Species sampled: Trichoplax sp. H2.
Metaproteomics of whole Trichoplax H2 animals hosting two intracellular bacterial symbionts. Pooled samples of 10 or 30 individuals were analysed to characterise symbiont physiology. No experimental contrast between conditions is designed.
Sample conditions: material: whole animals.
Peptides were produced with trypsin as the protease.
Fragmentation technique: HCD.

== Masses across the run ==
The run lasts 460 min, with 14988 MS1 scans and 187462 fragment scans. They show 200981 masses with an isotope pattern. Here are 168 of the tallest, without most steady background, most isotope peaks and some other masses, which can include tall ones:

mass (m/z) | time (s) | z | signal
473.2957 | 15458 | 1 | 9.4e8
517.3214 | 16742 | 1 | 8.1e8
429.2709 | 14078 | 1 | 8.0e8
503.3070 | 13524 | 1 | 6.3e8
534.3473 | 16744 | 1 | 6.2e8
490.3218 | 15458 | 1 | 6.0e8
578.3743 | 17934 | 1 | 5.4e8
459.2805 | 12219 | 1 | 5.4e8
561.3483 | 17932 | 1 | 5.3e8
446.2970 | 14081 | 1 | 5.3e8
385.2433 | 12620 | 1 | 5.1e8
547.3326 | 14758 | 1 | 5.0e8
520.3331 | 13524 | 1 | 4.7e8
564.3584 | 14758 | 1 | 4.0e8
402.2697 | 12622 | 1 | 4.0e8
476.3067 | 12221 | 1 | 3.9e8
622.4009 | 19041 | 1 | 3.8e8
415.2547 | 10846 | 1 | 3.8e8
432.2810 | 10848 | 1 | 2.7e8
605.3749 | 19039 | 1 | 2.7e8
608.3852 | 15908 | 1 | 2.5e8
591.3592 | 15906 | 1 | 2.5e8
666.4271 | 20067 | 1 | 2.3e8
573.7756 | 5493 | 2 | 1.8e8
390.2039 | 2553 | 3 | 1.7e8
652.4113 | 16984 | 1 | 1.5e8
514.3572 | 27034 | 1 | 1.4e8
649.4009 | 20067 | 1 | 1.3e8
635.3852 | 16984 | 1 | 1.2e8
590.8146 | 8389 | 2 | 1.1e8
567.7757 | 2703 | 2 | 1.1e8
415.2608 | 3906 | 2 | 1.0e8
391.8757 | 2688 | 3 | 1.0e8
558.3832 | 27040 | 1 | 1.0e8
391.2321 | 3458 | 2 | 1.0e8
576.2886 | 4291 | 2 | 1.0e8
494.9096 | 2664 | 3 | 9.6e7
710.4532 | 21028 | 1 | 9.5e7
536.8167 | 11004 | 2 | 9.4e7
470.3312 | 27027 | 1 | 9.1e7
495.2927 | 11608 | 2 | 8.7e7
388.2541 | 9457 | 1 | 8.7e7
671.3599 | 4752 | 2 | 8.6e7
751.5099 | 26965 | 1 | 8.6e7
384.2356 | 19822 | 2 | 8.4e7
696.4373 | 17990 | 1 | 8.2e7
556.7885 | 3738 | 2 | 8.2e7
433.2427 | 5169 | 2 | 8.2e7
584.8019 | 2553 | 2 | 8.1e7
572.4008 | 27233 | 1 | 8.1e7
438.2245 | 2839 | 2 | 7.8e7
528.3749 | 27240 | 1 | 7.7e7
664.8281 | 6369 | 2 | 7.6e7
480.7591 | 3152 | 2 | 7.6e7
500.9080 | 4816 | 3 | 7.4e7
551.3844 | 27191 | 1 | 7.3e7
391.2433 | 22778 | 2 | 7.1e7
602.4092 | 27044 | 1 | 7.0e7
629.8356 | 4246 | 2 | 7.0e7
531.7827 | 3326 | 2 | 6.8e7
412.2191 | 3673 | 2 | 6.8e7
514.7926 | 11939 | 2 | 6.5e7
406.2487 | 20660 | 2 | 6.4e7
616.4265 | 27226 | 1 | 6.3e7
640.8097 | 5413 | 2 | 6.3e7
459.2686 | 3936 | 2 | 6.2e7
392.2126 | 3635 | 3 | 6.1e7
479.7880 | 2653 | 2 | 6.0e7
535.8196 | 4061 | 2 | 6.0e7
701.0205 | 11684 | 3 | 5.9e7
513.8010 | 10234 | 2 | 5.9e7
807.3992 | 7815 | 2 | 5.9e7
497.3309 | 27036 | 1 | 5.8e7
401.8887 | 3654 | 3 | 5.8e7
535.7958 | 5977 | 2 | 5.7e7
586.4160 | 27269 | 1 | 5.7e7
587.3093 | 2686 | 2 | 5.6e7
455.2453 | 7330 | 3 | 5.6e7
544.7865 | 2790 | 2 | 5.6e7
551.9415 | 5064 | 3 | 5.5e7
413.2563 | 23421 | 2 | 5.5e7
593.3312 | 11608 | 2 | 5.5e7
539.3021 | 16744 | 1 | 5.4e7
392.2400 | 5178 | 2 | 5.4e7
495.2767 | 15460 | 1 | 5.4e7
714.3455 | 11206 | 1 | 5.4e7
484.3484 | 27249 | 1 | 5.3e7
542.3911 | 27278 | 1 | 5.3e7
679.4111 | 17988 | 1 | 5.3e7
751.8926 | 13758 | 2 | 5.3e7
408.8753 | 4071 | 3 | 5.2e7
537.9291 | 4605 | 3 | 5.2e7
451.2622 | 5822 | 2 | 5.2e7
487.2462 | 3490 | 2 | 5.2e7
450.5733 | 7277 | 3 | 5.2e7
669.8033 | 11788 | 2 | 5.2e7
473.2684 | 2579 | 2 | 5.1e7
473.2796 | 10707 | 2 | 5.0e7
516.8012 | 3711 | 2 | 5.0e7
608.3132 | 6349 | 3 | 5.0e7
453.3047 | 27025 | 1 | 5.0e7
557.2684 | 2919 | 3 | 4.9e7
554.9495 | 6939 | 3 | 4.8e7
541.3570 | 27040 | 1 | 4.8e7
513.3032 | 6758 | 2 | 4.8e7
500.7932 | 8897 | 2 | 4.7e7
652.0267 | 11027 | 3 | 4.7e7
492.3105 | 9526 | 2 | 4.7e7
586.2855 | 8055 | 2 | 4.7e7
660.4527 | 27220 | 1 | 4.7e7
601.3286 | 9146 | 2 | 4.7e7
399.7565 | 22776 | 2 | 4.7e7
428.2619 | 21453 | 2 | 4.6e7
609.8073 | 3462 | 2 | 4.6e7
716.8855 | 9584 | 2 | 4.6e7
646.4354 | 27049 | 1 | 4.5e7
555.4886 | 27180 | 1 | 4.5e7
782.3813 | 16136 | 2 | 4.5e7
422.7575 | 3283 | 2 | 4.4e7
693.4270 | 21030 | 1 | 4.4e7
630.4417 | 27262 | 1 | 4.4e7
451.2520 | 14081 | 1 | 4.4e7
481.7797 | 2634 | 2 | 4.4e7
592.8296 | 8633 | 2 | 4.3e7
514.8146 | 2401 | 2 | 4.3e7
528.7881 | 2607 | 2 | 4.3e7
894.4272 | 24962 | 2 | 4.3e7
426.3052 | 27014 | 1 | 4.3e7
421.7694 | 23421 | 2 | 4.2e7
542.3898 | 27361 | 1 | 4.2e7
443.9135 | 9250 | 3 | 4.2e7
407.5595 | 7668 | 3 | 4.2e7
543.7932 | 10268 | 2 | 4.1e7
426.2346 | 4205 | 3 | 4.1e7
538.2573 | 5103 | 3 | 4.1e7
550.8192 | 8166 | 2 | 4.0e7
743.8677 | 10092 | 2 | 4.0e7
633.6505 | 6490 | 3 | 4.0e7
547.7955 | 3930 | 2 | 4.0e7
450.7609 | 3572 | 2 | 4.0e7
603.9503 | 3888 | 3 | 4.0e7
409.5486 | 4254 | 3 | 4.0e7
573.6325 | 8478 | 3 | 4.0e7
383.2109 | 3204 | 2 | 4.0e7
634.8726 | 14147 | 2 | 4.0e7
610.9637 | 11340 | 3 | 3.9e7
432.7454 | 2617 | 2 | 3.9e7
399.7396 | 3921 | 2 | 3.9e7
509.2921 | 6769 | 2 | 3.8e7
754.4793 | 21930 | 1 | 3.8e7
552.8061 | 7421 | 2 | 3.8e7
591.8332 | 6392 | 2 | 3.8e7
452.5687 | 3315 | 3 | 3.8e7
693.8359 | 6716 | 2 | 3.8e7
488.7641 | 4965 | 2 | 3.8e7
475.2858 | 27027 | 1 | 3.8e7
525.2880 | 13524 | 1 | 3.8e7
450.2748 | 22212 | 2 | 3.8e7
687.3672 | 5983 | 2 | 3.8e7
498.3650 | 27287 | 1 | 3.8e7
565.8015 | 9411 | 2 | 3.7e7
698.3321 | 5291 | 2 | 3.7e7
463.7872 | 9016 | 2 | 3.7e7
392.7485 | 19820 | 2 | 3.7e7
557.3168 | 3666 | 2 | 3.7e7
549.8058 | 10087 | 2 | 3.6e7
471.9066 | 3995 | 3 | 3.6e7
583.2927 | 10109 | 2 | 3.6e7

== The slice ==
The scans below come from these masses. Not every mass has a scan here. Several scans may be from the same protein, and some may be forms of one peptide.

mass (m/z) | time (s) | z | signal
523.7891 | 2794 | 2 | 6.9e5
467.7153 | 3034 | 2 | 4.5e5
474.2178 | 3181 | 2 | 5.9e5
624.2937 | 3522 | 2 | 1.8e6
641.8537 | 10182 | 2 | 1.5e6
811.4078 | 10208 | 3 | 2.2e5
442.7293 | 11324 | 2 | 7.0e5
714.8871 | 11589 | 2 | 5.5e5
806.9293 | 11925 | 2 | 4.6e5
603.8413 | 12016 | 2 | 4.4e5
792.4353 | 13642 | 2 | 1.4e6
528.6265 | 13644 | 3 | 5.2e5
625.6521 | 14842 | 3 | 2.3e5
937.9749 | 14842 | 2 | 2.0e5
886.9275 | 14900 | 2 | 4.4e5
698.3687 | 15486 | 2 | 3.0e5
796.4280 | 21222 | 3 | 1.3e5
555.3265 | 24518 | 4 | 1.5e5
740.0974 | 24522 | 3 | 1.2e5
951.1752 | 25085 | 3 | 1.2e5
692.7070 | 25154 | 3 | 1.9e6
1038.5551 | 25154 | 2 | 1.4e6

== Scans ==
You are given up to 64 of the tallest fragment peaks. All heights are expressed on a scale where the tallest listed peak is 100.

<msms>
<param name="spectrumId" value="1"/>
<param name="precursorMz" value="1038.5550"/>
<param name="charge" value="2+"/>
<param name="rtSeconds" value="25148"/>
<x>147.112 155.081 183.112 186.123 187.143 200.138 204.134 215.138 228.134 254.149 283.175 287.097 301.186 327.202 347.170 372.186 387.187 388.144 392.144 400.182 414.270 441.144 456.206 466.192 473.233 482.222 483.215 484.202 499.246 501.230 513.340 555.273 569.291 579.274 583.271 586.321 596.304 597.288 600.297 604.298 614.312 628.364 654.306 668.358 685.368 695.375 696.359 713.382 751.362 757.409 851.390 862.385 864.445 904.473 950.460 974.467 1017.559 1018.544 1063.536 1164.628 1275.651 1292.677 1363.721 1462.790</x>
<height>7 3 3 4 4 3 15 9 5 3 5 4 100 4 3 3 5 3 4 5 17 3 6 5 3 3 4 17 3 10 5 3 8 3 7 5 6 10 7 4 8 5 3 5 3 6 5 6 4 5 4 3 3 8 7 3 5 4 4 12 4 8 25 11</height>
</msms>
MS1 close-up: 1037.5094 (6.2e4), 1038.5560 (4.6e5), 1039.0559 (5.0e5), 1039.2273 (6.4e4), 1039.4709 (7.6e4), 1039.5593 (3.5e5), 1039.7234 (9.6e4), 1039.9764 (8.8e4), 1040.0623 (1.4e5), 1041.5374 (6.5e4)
Potential peptides:
1) LTGDNLVAQFIFEDVLPGK [99%]
Protein: SD-repeat containing protein B domain-containing protein (TRIADDRAFT_56039, B3RTT4, Trichoplax adhaerens)
Assignments:
y3 301.186
y12 1363.721
y4 414.270
b5-17 484.202
y2 204.134
y10 1164.628
y13 1462.790
b6-17 597.288
b5 501.230
b2 215.138
y8 904.473
b6 614.312
y11 1292.677
y1 147.112
b7 713.382
b6-18 596.304
b7-18 695.375
y9 1017.559
internal NL 228.134
y5 513.340
a6 586.321
internal GDNL 400.182
y6 628.364
y7 757.409
b7-17 696.359
b4 387.187
y3-18 283.175
b5-18 483.215
y2-18 186.123
internal NLV 327.202
internal FED 392.144
y11-17 1275.651
internal GDN 287.097
a2 187.143
internal AQF 347.170
internal TGDN 388.144
internal NL-28 200.138
a5 473.233
b3-18 254.149
internal PG 155.081

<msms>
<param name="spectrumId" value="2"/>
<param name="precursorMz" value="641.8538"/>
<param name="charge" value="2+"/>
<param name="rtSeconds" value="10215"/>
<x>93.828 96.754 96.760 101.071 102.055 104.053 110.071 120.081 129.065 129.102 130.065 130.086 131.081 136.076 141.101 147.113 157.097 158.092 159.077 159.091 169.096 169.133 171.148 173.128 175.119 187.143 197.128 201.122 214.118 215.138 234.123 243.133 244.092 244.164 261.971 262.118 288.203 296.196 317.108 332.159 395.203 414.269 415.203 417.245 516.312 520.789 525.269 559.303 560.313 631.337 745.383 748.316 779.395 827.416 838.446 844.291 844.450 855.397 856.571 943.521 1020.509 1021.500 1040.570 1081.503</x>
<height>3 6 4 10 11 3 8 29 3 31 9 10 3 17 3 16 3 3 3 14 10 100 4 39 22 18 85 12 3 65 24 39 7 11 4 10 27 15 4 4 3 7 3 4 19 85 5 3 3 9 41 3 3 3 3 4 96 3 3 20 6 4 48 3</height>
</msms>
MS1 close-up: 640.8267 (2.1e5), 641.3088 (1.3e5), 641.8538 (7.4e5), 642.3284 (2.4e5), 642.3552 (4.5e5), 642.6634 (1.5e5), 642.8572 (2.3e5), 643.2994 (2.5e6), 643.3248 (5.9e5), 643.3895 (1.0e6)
Potential peptides:
1) IEPVVNDVEIR [99%]
Protein: SD-repeat containing protein B domain-containing protein (TRIADDRAFT_56039, B3RTT4, Trichoplax adhaerens)
Assignments:
internal PV-28 169.133
y7 844.450
y9^2 520.789
internal PV 197.128
a2 215.138
y9 1040.570
y6 745.383
b2 243.133
y2 288.203
y1 175.119
y8 943.521
y4 516.312
internal PVV 296.196
Imm-E 102.055
y5 631.337
internal PVVND 525.269
y3 417.245
y7-17 827.416
y1-17 158.092
internal VN 214.118

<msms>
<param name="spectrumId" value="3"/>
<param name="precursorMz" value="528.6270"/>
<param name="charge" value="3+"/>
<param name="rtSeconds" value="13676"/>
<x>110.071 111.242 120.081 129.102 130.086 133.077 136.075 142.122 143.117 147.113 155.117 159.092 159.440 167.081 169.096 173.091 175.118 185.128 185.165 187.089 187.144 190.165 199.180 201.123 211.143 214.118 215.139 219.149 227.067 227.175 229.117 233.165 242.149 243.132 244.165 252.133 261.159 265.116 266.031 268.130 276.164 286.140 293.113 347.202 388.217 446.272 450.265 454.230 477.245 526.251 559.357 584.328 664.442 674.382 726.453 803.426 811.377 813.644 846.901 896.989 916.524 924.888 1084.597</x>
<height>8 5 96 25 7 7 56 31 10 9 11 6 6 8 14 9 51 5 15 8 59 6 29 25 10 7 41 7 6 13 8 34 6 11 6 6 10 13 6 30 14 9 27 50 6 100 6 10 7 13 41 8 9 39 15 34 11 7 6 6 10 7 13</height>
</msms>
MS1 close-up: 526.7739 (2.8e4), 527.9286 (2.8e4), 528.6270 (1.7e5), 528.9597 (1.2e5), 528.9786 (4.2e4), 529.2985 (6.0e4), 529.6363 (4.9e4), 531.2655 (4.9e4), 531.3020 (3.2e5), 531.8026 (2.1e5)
Potential peptides:
1) ITPSTPALEDIVATR [99%]
Protein: SD-repeat containing protein B domain-containing protein (TRIADDRAFT_56039, B3RTT4, Trichoplax adhaerens)
Assignments:
y4 446.272
a2 187.144
y1 175.118
y3 347.202
b2 215.139
y5 559.357
y6 674.382
y7 803.426
internal TPS-18 268.130
y2 276.164
internal PALED 526.251
y10 1084.597
internal PSTPA 454.230
internal TPS 286.140
y11-18^2 584.328

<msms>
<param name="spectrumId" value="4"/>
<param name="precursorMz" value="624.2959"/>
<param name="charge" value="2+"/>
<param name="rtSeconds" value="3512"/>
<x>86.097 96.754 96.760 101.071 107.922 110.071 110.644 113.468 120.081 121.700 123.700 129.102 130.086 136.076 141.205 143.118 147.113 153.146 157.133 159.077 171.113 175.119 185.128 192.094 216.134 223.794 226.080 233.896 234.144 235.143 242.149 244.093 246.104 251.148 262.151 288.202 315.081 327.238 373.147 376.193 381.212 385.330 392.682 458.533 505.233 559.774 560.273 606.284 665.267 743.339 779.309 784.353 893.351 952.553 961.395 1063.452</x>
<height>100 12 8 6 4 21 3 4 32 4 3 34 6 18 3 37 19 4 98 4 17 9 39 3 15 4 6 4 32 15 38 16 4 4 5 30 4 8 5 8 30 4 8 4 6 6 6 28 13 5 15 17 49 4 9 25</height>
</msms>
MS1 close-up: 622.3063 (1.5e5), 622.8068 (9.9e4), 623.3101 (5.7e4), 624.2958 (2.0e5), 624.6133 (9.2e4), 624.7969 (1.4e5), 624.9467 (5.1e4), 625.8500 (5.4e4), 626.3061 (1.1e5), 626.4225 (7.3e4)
Potential peptides:
1) AIGINNC[+57.0215]ENSR [99%]
Protein: SD-repeat containing protein B domain-containing protein (TRIADDRAFT_56039, B3RTT4, Trichoplax adhaerens)
Assignments:
Imm-L/I 86.097
a2 157.133
y7 893.351
b2 185.128
b3 242.149
internal IG-28 143.118
y9 1063.452
internal IG 171.113
internal EN 244.093
y6 779.309
y5 665.267
y1 175.119
y3 376.193
y4 505.233
internal EN-18 226.080
y2 262.151
b7 743.339

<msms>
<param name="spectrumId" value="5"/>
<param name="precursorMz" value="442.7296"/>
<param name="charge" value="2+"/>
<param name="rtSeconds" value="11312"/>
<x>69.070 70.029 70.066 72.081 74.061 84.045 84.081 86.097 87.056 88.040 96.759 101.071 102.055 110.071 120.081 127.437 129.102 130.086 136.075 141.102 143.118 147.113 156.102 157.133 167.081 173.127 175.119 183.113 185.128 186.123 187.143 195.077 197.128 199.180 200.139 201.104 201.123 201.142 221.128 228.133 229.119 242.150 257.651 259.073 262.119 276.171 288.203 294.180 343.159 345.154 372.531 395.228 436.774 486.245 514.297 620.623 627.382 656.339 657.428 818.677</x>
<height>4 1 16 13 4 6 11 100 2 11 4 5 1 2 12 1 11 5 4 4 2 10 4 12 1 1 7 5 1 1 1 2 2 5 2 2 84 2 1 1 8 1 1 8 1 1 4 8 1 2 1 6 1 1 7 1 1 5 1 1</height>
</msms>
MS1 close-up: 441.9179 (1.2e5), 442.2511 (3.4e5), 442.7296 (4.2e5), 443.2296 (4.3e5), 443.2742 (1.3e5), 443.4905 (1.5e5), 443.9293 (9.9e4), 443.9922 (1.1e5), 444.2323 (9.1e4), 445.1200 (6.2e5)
Potential peptides:
1) DINFTFK [50%]
2) other [50%]
Protein: SD-repeat containing protein B domain-containing protein (TRIADDRAFT_56039, B3RTT4, Trichoplax adhaerens), if the peptide is right
Assignments:
Imm-L/I 86.097
a2 201.123
Imm-F 120.081
a1 88.040
y1-18 129.102
Imm-K-17 84.081
y1 147.113
y2 294.180
b2 229.119
y3 395.228
y1-17 130.086
y5 656.339
Imm-T 74.061
Imm-N 87.056
internal IN-28 200.139
internal NF 262.119
y2-18 276.171
b3 343.159
internal IN 228.133

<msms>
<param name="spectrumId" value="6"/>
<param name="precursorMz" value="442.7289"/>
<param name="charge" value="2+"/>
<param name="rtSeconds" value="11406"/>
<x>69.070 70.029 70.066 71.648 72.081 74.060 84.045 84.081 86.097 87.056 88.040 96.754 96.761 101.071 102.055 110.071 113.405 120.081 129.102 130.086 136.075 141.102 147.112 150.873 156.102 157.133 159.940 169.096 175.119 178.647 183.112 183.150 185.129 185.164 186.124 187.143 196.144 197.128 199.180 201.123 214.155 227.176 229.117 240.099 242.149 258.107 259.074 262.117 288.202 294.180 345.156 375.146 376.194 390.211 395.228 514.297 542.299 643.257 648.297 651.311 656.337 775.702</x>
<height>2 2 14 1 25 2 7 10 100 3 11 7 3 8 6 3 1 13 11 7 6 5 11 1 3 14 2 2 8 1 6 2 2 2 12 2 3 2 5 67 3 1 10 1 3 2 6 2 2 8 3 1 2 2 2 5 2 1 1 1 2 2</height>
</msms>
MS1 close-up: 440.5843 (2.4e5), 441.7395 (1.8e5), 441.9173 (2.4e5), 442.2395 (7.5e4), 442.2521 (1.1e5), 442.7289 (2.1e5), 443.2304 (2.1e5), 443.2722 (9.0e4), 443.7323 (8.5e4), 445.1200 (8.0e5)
Potential peptides:
1) DINFTFK [75%]
2) other [25%]
Protein: SD-repeat containing protein B domain-containing protein (TRIADDRAFT_56039, B3RTT4, Trichoplax adhaerens), if the peptide is right
Assignments:
Imm-L/I 86.097
a2 201.123
Imm-F 120.081
a1 88.040
y1-18 129.102
y1 147.112
Imm-K-17 84.081
b2 229.117
y2 294.180
y1-17 130.086
Imm-N 87.056
y5 656.337
Imm-T 74.060
y3 395.228
y4 542.299
internal NF 262.117

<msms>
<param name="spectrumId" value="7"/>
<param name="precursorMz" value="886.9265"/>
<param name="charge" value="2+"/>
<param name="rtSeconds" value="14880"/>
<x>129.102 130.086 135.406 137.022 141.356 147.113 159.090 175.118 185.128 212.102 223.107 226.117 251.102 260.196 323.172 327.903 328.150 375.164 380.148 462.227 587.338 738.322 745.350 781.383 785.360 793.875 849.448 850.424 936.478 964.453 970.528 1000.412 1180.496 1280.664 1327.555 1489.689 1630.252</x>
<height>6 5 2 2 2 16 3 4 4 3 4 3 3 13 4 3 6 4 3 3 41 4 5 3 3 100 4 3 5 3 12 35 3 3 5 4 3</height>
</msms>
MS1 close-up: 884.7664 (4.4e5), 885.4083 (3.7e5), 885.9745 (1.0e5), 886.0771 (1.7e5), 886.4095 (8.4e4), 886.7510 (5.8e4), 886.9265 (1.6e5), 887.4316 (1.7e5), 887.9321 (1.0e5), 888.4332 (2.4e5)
Potential peptides:
1) VSPPQNWDFDPTEIK [98%]
Protein: SD-repeat containing protein B domain-containing protein (TRIADDRAFT_56039, B3RTT4, Trichoplax adhaerens)
Assignments:
y13^2 793.875
y5 587.338
y1 147.113
y2 260.196
internal PTE 328.150
y1-18 129.102
y1-17 130.086
y12^2 745.350
internal PPQ 323.172
y12 1489.689
internal PPQNWD 738.322
y13-17^2 785.360
y8 964.453
internal PQ 226.117
Imm-W 159.090

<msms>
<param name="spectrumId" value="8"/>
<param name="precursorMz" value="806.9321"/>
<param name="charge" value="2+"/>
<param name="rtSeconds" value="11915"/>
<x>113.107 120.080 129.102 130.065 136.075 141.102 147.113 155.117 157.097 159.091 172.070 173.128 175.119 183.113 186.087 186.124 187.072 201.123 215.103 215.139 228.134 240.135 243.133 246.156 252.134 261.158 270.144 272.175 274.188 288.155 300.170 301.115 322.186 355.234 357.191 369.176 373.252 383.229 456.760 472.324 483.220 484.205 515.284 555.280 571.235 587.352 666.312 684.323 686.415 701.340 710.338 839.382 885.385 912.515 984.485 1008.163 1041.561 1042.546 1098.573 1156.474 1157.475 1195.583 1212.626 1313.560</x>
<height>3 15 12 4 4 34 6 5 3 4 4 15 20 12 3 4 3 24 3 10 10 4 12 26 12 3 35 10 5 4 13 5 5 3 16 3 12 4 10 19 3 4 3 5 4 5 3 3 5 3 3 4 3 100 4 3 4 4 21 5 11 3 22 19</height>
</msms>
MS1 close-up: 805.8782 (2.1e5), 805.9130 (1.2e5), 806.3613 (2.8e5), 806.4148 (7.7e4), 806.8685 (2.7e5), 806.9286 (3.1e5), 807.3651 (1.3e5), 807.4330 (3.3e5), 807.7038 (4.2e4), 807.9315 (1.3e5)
Potential peptides:
1) LSSLNGEPEVDVVVR [99%]
Protein: SD-repeat containing protein B domain-containing protein (TRIADDRAFT_56039, B3RTT4, Trichoplax adhaerens)
Assignments:
y8 912.515
b3-18 270.144
b2 201.123
y11 1212.626
y10 1098.573
y1 175.119
y4 472.324
a2 173.128
y3 373.252
b2-18 183.113
internal LN 228.134
y8^2 456.760
b6-17 555.280
y6 686.415
y2 274.188
y5 587.352
internal NGE 301.115
internal NG 172.070
b3 288.155
y9 1041.561
b4-18 383.229
y11-17 1195.583
internal VD 215.103
b7 701.340
internal GE 187.072
b5 515.284
b7-17 684.323

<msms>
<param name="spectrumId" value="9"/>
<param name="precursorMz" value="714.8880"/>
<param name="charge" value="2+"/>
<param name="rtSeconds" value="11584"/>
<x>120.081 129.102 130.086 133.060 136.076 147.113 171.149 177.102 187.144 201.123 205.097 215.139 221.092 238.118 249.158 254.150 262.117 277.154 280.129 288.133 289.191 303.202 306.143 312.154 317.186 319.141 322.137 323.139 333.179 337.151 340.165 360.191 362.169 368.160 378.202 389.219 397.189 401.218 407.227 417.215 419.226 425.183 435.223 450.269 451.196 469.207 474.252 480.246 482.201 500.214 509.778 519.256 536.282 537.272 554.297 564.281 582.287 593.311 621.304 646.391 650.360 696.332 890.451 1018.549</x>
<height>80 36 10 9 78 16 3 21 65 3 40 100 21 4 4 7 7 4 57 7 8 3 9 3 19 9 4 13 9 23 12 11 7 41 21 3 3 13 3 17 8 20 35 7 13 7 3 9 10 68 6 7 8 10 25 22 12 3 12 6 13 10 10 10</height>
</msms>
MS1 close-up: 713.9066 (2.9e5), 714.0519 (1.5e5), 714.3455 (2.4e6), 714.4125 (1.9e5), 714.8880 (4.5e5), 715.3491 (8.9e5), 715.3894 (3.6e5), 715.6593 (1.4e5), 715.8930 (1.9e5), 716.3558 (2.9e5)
Potential peptides:
1) [-17.0265]-QVTVKDEPVFGVK [90%]
Protein: SD-repeat containing protein B domain-containing protein (TRIADDRAFT_56039, B3RTT4, Trichoplax adhaerens)
Assignments:
Imm-F 120.081
y1-18 129.102
y1 147.113
y12-18^2 650.360
y1-17 130.086
y9 1018.549
y8 890.451
y4 450.269
y9^2 509.778
y6 646.391
y3 303.202
b3 312.154

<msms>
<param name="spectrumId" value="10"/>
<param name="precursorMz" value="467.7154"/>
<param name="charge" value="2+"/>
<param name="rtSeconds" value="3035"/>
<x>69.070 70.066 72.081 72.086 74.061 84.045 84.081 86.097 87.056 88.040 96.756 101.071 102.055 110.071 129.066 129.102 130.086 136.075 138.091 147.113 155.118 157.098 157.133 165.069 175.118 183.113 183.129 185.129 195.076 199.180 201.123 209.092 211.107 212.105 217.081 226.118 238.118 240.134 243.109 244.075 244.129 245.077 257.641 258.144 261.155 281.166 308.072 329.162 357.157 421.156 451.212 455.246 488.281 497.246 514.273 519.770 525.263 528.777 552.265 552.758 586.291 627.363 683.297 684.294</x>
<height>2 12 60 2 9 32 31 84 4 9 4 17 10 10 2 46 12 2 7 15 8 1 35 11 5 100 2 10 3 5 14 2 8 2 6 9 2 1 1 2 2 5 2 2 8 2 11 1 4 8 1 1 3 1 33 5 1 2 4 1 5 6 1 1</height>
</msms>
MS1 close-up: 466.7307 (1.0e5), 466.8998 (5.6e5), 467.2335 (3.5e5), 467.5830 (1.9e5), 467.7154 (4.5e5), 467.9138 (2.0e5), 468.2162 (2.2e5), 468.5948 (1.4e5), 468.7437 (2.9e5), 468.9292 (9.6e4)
Potential peptides:
1) M[+15.9949]C[+57.0215]LPNAGR [90%]
Protein: SD-repeat containing protein B domain-containing protein (TRIADDRAFT_56039, B3RTT4, Trichoplax adhaerens)
Assignments:
Imm-L/I 86.097
y5 514.273
Imm-P 70.066
b2 308.072
b3 421.156
y6 627.363
y1 175.118
Imm-N 87.056
b3-64 357.157
b2-64 244.075
y5^2 257.641
internal NAG 243.109
y5-17 497.246

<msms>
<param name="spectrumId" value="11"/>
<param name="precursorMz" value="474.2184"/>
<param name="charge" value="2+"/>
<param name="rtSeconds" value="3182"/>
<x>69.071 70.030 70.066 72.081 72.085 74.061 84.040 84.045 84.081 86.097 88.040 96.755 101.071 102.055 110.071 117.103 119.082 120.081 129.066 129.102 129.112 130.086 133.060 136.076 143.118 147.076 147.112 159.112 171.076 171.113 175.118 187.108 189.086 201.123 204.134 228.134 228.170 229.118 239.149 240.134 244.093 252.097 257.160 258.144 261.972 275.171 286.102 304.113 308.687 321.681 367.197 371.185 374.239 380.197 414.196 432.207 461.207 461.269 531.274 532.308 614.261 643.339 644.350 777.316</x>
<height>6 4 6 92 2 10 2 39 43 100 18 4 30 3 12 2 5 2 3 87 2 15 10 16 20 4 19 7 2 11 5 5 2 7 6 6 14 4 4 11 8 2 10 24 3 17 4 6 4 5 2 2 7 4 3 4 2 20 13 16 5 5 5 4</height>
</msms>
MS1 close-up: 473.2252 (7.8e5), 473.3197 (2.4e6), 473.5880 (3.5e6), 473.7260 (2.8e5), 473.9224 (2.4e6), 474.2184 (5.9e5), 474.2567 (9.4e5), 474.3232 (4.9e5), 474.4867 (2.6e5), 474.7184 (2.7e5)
Potential peptides:
1) VAYSC[+57.0215]YGK [99%]
Protein: SD-repeat containing protein B domain-containing protein (TRIADDRAFT_56039, B3RTT4, Trichoplax adhaerens)
Assignments:
Imm-V 72.081
y1-18 129.102
Imm-K-17 84.081
a2 143.118
y1 147.112
Imm-Y 136.076
y1-17 130.086
b2 171.113
y2 204.134
y5 614.261
y2-17 187.108
y6 777.316
y3 367.197

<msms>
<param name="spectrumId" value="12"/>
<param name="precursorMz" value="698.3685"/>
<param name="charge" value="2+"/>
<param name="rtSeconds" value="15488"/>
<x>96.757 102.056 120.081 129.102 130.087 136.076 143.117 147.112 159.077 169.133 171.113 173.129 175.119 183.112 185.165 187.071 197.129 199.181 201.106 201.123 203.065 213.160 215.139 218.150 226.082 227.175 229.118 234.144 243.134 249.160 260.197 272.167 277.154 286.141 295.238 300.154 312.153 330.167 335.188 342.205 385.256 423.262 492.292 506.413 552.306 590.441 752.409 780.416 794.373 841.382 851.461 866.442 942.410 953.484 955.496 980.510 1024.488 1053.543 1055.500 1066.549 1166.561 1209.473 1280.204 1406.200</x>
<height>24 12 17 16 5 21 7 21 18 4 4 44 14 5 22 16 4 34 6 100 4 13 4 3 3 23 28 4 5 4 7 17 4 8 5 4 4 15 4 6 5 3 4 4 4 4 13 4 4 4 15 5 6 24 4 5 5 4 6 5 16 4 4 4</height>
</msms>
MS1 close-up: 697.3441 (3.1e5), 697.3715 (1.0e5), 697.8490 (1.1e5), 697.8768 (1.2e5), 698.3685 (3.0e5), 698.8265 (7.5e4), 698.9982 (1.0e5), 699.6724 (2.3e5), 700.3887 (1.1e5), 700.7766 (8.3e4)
Potential peptides:
1) SLEISNPYGLFR [95%]
Protein: Lipase maturation factor (TRIADDRAFT_18249, B3RLU7, Trichoplax adhaerens)
Assignments:
b2 201.123
a2 173.129
y8 953.484
Imm-Y 136.076
Imm-F 120.081
b3 330.167
y1 175.119
y6 752.409
Imm-E 102.056
y7 866.442
b2-18 183.112
b3-18 312.153
y4 492.292

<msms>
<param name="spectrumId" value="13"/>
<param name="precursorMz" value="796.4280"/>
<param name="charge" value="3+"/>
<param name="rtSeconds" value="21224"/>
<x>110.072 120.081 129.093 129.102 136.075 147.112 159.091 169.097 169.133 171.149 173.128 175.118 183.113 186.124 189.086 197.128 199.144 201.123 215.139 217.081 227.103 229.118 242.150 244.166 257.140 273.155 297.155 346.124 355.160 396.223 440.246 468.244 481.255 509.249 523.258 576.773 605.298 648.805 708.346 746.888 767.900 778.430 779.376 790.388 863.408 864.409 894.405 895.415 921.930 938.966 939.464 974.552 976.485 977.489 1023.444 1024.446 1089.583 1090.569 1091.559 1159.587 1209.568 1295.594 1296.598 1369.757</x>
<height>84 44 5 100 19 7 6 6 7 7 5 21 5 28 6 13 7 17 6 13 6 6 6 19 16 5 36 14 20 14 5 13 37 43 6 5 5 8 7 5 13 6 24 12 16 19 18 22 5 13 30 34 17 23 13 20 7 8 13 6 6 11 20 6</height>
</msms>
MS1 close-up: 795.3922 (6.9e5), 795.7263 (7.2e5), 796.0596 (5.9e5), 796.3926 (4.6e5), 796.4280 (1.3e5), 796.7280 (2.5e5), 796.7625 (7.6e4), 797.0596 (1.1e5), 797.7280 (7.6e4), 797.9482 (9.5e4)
Potential peptides:
1) SEEIVFDVVPAQVPVTVASSSVK [90%]
Protein: SD-repeat containing protein B domain-containing protein (TRIADDRAFT_56039, B3RTT4, Trichoplax adhaerens)
Assignments:
y1-18 129.102
Imm-F 120.081
y10 974.552
b3 346.124
b2 217.081
y1 147.112
y14 1369.757
y8 778.430
a2 189.086

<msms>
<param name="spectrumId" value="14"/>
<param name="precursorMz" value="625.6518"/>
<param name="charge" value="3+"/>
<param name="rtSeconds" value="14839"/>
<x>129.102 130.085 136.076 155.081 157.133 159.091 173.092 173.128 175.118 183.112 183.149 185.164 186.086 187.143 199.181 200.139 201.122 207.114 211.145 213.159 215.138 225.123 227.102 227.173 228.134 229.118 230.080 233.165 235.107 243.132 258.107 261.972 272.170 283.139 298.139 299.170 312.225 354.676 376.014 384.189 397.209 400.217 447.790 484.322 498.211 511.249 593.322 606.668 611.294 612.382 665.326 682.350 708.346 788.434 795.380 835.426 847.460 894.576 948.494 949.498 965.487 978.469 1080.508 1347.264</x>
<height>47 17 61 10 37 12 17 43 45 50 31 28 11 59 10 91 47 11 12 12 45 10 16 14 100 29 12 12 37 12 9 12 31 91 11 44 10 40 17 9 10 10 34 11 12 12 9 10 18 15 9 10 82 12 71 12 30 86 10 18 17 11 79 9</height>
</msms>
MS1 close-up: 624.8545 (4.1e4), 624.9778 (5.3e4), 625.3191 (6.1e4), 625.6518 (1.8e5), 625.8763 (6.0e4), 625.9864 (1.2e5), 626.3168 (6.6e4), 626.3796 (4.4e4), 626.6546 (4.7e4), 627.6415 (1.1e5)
Potential peptides:
1) NLATPGQIN[+0.9840]GLSPLC[+57.0215]YR [90%]
Protein: SD-repeat containing protein B domain-containing protein (TRIADDRAFT_56039, B3RTT4, Trichoplax adhaerens)
Assignments:
b2 228.134
internal PGQ 283.139
a2 200.139
y5 708.346
y9 1080.508
y6 795.380
Imm-Y 136.076
y1 175.118
b3 299.170
y5^2 354.676
y4 611.294
y8 965.487
y3 498.211
internal PGQIN[+0.9840] 511.249
b4 400.217
b7 682.350
internal TPGQ 384.189
b7-17 665.326

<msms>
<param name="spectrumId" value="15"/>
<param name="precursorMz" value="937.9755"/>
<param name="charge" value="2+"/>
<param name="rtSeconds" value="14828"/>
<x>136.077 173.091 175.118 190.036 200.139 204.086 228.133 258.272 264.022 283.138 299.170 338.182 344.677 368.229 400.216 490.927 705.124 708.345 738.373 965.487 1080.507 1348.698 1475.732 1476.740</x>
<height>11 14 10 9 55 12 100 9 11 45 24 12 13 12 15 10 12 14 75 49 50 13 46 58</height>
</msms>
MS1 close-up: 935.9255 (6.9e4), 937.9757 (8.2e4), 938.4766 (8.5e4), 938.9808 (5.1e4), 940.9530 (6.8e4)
The same neutral mass as scan 14, in a different charge state and at about the same time. Recurring here: scan 14's b2, b3, b4, y1, y5, y8 and y9.
Potential peptides:
1) NLATPGQIN[+0.9840]GLSPLC[+57.0215]YR [80%]
2) other [20%]
Protein: SD-repeat containing protein B domain-containing protein (TRIADDRAFT_56039, B3RTT4, Trichoplax adhaerens), if the peptide is right
Assignments:
b2 228.133
y13^2 738.373
y13 M+1 1476.740
a2 200.139
y9 1080.507
y8 965.487
y13 1475.732
internal PGQ 283.138
b3 299.170
b4 400.216
y5 708.345
internal AT 173.091
y2 338.182
Imm-Y 136.077
y1 175.118

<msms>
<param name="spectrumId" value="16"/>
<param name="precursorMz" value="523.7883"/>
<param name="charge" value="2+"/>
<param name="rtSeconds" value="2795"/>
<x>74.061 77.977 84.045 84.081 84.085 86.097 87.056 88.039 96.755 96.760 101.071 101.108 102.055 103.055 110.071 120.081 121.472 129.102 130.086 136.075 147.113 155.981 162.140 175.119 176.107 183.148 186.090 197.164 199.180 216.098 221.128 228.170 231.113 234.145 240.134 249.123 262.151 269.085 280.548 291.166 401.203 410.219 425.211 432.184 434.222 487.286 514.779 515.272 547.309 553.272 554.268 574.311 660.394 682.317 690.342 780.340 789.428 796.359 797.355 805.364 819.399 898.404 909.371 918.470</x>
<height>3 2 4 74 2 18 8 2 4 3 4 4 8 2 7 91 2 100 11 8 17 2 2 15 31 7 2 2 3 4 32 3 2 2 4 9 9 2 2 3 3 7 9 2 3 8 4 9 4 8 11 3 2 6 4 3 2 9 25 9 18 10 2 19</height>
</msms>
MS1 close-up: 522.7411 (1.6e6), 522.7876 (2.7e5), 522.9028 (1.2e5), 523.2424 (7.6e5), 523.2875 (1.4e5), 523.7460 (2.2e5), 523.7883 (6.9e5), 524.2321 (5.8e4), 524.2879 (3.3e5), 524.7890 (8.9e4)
Potential peptides:
1) KVNMSPVGSK [90%]
Protein: SD-repeat containing protein B domain-containing protein (TRIADDRAFT_56039, B3RTT4, Trichoplax adhaerens)
Assignments:
y1-18 129.102
Imm-K-17 84.081
y9 918.470
y8 819.399
y1 147.113
y1-17 130.086
prec-17^2 515.272
y5 487.286
Imm-N 87.056
prec-18^2 514.779
a1 101.108
b2 228.170
y6 574.311
y8-18^2 401.203
y3 291.166
y2 234.145
Probably co-isolated: FTNEQYSR, 2+, precursor 522.74. Ions: y1 175.119, b2 249.123, y2 262.151, y3 425.211, y4 553.272, y5 682.317, y6 796.359

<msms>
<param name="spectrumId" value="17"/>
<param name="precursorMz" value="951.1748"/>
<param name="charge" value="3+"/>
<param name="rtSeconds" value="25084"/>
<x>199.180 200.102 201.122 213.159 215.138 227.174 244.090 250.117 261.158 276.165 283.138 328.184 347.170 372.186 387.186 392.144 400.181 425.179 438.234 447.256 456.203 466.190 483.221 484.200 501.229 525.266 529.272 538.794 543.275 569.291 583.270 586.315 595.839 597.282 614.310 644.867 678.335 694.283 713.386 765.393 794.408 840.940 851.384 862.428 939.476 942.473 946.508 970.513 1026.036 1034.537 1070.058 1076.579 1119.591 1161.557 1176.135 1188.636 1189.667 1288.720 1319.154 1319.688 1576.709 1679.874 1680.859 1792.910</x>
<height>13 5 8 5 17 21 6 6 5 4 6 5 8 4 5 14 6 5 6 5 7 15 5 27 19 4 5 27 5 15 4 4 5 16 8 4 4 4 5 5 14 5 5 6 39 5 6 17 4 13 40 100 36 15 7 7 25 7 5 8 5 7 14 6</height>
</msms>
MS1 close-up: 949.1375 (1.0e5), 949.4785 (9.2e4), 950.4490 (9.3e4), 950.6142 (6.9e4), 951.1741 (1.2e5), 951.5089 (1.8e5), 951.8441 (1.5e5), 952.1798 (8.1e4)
Relative to scan 1, the neutral mass is about 775.41 Da heavier. Shared peaks include that scan's b2, b4, b5, b6 and b7. Shifted by that mass: that scan's y3 to 1076.579 (y10 here), y4 to 1189.667 (y11 here), y5 to 1288.720 (y12 here), y8 to 1679.874 (y15 here).
Potential peptides:
1) LTGDNLVAQFIFEDVLPGKYNAAVTR [99%]
Protein: SD-repeat containing protein B domain-containing protein (TRIADDRAFT_56039, B3RTT4, Trichoplax adhaerens)
Assignments:
y10 1076.579
y19^2 1070.058
y20^2 1119.591
y10^2 538.794
b5-17 484.200
y11 1189.667
b5 501.229
y17^2 970.513
b2 215.138
b6-17 597.282
y7 794.408
internal FED 392.144
y18^2 1034.537
b12 1319.688
internal AQF 347.170
internal VT 201.122
b6 614.310
y21^2 1176.135
y12 1288.720
y15 1679.874
internal GDNL 400.181
internal FI 261.158
internal LV 213.159
b7 713.386
internal AQ 200.102
internal DVL 328.184
b4 387.186
b5-18 483.221
y18-17^2 1026.036
y2 276.165
a6 586.315
y12^2 644.867

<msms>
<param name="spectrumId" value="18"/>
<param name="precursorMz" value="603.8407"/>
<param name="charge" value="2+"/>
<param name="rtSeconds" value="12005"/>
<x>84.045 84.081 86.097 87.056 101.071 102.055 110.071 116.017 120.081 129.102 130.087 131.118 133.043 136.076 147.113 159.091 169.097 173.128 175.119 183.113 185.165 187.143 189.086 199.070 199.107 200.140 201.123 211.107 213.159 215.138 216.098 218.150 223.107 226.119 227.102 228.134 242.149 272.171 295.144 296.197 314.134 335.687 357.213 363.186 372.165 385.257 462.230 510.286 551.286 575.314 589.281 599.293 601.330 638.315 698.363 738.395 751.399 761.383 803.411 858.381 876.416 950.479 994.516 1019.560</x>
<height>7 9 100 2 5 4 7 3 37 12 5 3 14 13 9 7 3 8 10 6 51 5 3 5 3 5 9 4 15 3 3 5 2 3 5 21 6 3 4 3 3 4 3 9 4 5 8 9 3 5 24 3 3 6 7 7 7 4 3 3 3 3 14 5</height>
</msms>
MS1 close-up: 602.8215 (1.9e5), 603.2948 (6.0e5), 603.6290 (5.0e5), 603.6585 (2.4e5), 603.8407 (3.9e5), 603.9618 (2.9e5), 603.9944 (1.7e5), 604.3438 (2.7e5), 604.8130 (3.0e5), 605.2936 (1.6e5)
Potential peptides:
1) VIGSVISFADAK [99%]
Protein: SD-repeat containing protein B domain-containing protein (TRIADDRAFT_56039, B3RTT4, Trichoplax adhaerens)
Assignments:
Imm-L/I 86.097
a2 185.165
Imm-F 120.081
b2 213.159
y10 994.516
y1-18 129.102
y1 147.113
y2-17 201.123
Imm-K-17 84.081
y7 751.399
y6 638.315
y1-17 130.087
y2-18 200.140
y2 218.150
y5 551.286
b4 357.213
Probably co-isolated: FSHINVC[+57.0215]FTIPESEK, 3+, precursor 603.29. Ions: y3 363.186, b3 372.165, y5 589.281, b5 599.293, b6 698.363, y7 803.411, y8 950.479

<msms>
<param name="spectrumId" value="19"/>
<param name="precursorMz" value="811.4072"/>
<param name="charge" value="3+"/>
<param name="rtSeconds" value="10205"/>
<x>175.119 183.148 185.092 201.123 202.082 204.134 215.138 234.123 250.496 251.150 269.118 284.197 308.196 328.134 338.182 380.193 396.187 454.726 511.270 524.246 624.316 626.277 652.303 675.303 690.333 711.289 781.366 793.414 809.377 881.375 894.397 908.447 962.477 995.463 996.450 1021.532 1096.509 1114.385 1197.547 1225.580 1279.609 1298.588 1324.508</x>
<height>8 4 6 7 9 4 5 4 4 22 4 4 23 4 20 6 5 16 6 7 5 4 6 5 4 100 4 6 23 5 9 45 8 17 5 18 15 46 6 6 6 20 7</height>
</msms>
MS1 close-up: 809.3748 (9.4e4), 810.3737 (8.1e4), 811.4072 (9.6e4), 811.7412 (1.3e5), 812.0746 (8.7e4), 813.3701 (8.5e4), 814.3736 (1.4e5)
Potential peptides:
1) LHEAGSDVVLLTTTTNQQGEYR [99%]
Protein: SD-repeat containing protein B domain-containing protein (TRIADDRAFT_56039, B3RTT4, Trichoplax adhaerens)
Assignments:
b9 908.447
b8 809.377
b2 251.150
y11 1298.588
y2 338.182
b10 1021.532
y8 995.463
b9^2 454.726
y9 1096.509
y7 894.397
y1 175.119
y4 524.246
b10^2 511.270
y10 1197.547
y5 652.303
b3 380.193
internal LT 215.138
b8-18^2 396.187

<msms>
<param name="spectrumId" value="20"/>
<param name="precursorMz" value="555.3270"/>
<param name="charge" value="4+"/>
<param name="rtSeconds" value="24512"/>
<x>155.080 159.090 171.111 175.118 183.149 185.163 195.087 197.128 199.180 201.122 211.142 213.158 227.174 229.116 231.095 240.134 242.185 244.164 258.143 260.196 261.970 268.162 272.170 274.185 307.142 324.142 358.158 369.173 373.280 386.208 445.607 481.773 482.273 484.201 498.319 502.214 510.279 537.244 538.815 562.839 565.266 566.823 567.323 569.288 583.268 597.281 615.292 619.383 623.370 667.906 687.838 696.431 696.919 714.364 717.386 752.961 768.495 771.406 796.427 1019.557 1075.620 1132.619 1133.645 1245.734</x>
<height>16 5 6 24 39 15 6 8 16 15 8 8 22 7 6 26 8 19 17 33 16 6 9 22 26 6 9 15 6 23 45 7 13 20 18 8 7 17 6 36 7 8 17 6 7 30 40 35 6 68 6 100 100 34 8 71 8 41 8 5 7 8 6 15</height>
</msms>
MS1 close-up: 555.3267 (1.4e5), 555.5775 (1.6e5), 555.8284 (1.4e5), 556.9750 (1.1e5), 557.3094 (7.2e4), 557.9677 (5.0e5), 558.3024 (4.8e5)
Potential peptides:
1) EKEDIVLGPLEARPLGQLLK [99%]
Protein: SD-repeat containing protein B domain-containing protein (TRIADDRAFT_56039, B3RTT4, Trichoplax adhaerens)
Assignments:
y14^2 752.961
y12^2 667.906
y12^3 445.607
b5 615.292
internal PL-28 183.149
y10^2 562.839
y11^2 619.383
b6 714.364
y2 260.196
b5-18 597.281
b2-18 240.134
internal LL 227.174
b4-18 484.201
y9^2 498.319
b2 258.143
internal PLEAR 567.323
internal GP 155.080
internal LL-28 199.180
internal IV-28 185.163
internal DI-28 201.122
b3-18 369.173
internal EDI 358.158
y7 768.495
b4 502.214
internal PL 211.142
internal IV 213.158
b13-17^2 717.386
y2-18 242.185
internal DI 229.116
y3 373.280
internal LGP 268.162
internal LG 171.111

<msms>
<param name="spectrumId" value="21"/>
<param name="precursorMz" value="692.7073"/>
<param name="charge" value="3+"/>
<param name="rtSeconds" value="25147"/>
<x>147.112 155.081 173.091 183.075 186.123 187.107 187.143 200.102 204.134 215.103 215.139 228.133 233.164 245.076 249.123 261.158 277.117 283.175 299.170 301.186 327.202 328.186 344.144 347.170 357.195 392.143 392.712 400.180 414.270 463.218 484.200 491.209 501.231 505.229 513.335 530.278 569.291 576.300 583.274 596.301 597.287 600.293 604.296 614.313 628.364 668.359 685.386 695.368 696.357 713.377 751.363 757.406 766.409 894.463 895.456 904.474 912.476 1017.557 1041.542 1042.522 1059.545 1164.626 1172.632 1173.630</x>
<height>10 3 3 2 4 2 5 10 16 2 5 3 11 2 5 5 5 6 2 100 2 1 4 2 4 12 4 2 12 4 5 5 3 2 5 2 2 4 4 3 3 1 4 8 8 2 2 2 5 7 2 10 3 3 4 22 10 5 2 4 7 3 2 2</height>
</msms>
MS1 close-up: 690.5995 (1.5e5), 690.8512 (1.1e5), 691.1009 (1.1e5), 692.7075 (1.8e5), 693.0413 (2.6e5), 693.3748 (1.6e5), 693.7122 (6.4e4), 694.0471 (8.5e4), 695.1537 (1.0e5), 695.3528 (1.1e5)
Same neutral mass as scan 1, at another charge and at about the same time. Recurring here: that scan's y3, y4, y5, y6, y7, y8, y9 and y10.
Potential peptides:
1) LTGDNLVAQFIFEDVLPGK [99%]
Protein: SD-repeat containing protein B domain-containing protein (TRIADDRAFT_56039, B3RTT4, Trichoplax adhaerens)
Assignments:
y3 301.186
y8 904.474
y2 204.134
y4 414.270
internal FED 392.143
internal FI-28 233.164
y7 757.406
b9 912.476
internal AQ 200.102
y1 147.112
y6 628.364
b6 614.313
b10 1059.545
b7 713.377
y3-18 283.175
internal FEDV 491.209
internal FE-28 249.123
internal FE 277.117
b2 215.139
a2 187.143
b7-17 696.357
internal FI 261.158
y9 1017.557
b5-17 484.200
y5 513.335
y2-18 186.123
b10-17 1042.522
b9-17 895.456
internal EDV 344.144
b5 501.231
y10 1164.626
b6-18 596.301
b6-17 597.287
b8-18 766.409
internal PG 155.081
internal NL 228.133
b9-18 894.463
internal NLV 327.202
y2-17 187.107
internal AQF 347.170
b7-18 695.368
internal IFED 505.229
internal VAQ 299.170
b11 M+1 1173.630
b11 1172.632
internal ED 245.076
internal GDNL 400.180
b10-18 1041.542
internal DV 215.103
a7 685.386
internal DVL 328.186

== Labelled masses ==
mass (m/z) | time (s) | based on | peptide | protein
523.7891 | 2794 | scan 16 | KVNMSPVGSK | SD-repeat containing protein B domain-containing protein (B3RTT4)
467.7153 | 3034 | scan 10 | M[+15.9949]C[+57.0215]LPNAGR | SD-repeat containing protein B domain-containing protein (B3RTT4)
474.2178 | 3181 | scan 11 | VAYSC[+57.0215]YGK | SD-repeat containing protein B domain-containing protein (B3RTT4)
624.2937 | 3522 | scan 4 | AIGINNC[+57.0215]ENSR | SD-repeat containing protein B domain-containing protein (B3RTT4)
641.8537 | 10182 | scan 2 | IEPVVNDVEIR | SD-repeat containing protein B domain-containing protein (B3RTT4)
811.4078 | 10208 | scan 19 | LHEAGSDVVLLTTTTNQQGEYR | SD-repeat containing protein B domain-containing protein (B3RTT4)
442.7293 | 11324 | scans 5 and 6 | DINFTFK (uncertain) | SD-repeat containing protein B domain-containing protein (B3RTT4), if the peptide is right
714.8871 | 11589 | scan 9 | [-17.0265]-QVTVKDEPVFGVK | SD-repeat containing protein B domain-containing protein (B3RTT4)
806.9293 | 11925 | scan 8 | LSSLNGEPEVDVVVR | SD-repeat containing protein B domain-containing protein (B3RTT4)
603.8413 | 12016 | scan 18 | VIGSVISFADAK | SD-repeat containing protein B domain-containing protein (B3RTT4)
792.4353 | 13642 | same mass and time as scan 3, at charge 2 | ITPSTPALEDIVATR | SD-repeat containing protein B domain-containing protein (B3RTT4)
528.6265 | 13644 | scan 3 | ITPSTPALEDIVATR | SD-repeat containing protein B domain-containing protein (B3RTT4)
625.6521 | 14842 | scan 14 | NLATPGQIN[+0.9840]GLSPLC[+57.0215]YR | SD-repeat containing protein B domain-containing protein (B3RTT4)
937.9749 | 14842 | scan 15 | NLATPGQIN[+0.9840]GLSPLC[+57.0215]YR (uncertain) | SD-repeat containing protein B domain-containing protein (B3RTT4), if the peptide is right
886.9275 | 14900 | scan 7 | VSPPQNWDFDPTEIK | SD-repeat containing protein B domain-containing protein (B3RTT4)
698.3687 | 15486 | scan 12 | SLEISNPYGLFR | Lipase maturation factor (B3RLU7)
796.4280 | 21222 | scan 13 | SEEIVFDVVPAQVPVTVASSSVK | SD-repeat containing protein B domain-containing protein (B3RTT4)
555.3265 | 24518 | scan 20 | EKEDIVLGPLEARPLGQLLK | SD-repeat containing protein B domain-containing protein (B3RTT4)
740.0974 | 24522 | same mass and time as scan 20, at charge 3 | EKEDIVLGPLEARPLGQLLK | SD-repeat containing protein B domain-containing protein (B3RTT4)
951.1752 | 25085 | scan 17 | LTGDNLVAQFIFEDVLPGKYNAAVTR | SD-repeat containing protein B domain-containing protein (B3RTT4)
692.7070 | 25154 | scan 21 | LTGDNLVAQFIFEDVLPGK | SD-repeat containing protein B domain-containing protein (B3RTT4)
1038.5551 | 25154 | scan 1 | LTGDNLVAQFIFEDVLPGK | SD-repeat containing protein B domain-containing protein (B3RTT4)

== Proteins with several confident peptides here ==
- Scans 1, 2, 3, 4, 7, 8, 9, 10, 11, 13, 14, 16, 17, 18, 19, 20 and 21: 16 peptides of SD-repeat containing protein B domain-containing protein (TRIADDRAFT_56039, B3RTT4, Trichoplax adhaerens). These scans cover residues 82-96, 220-236, 262-284, 358-372, 395-404, 450-462, 506-531, 594-601, 636-647, 659-678, 736-768, 898-920 and 940-950 of its 1173 residues. Scans 5, 6 and 15 may belong here too.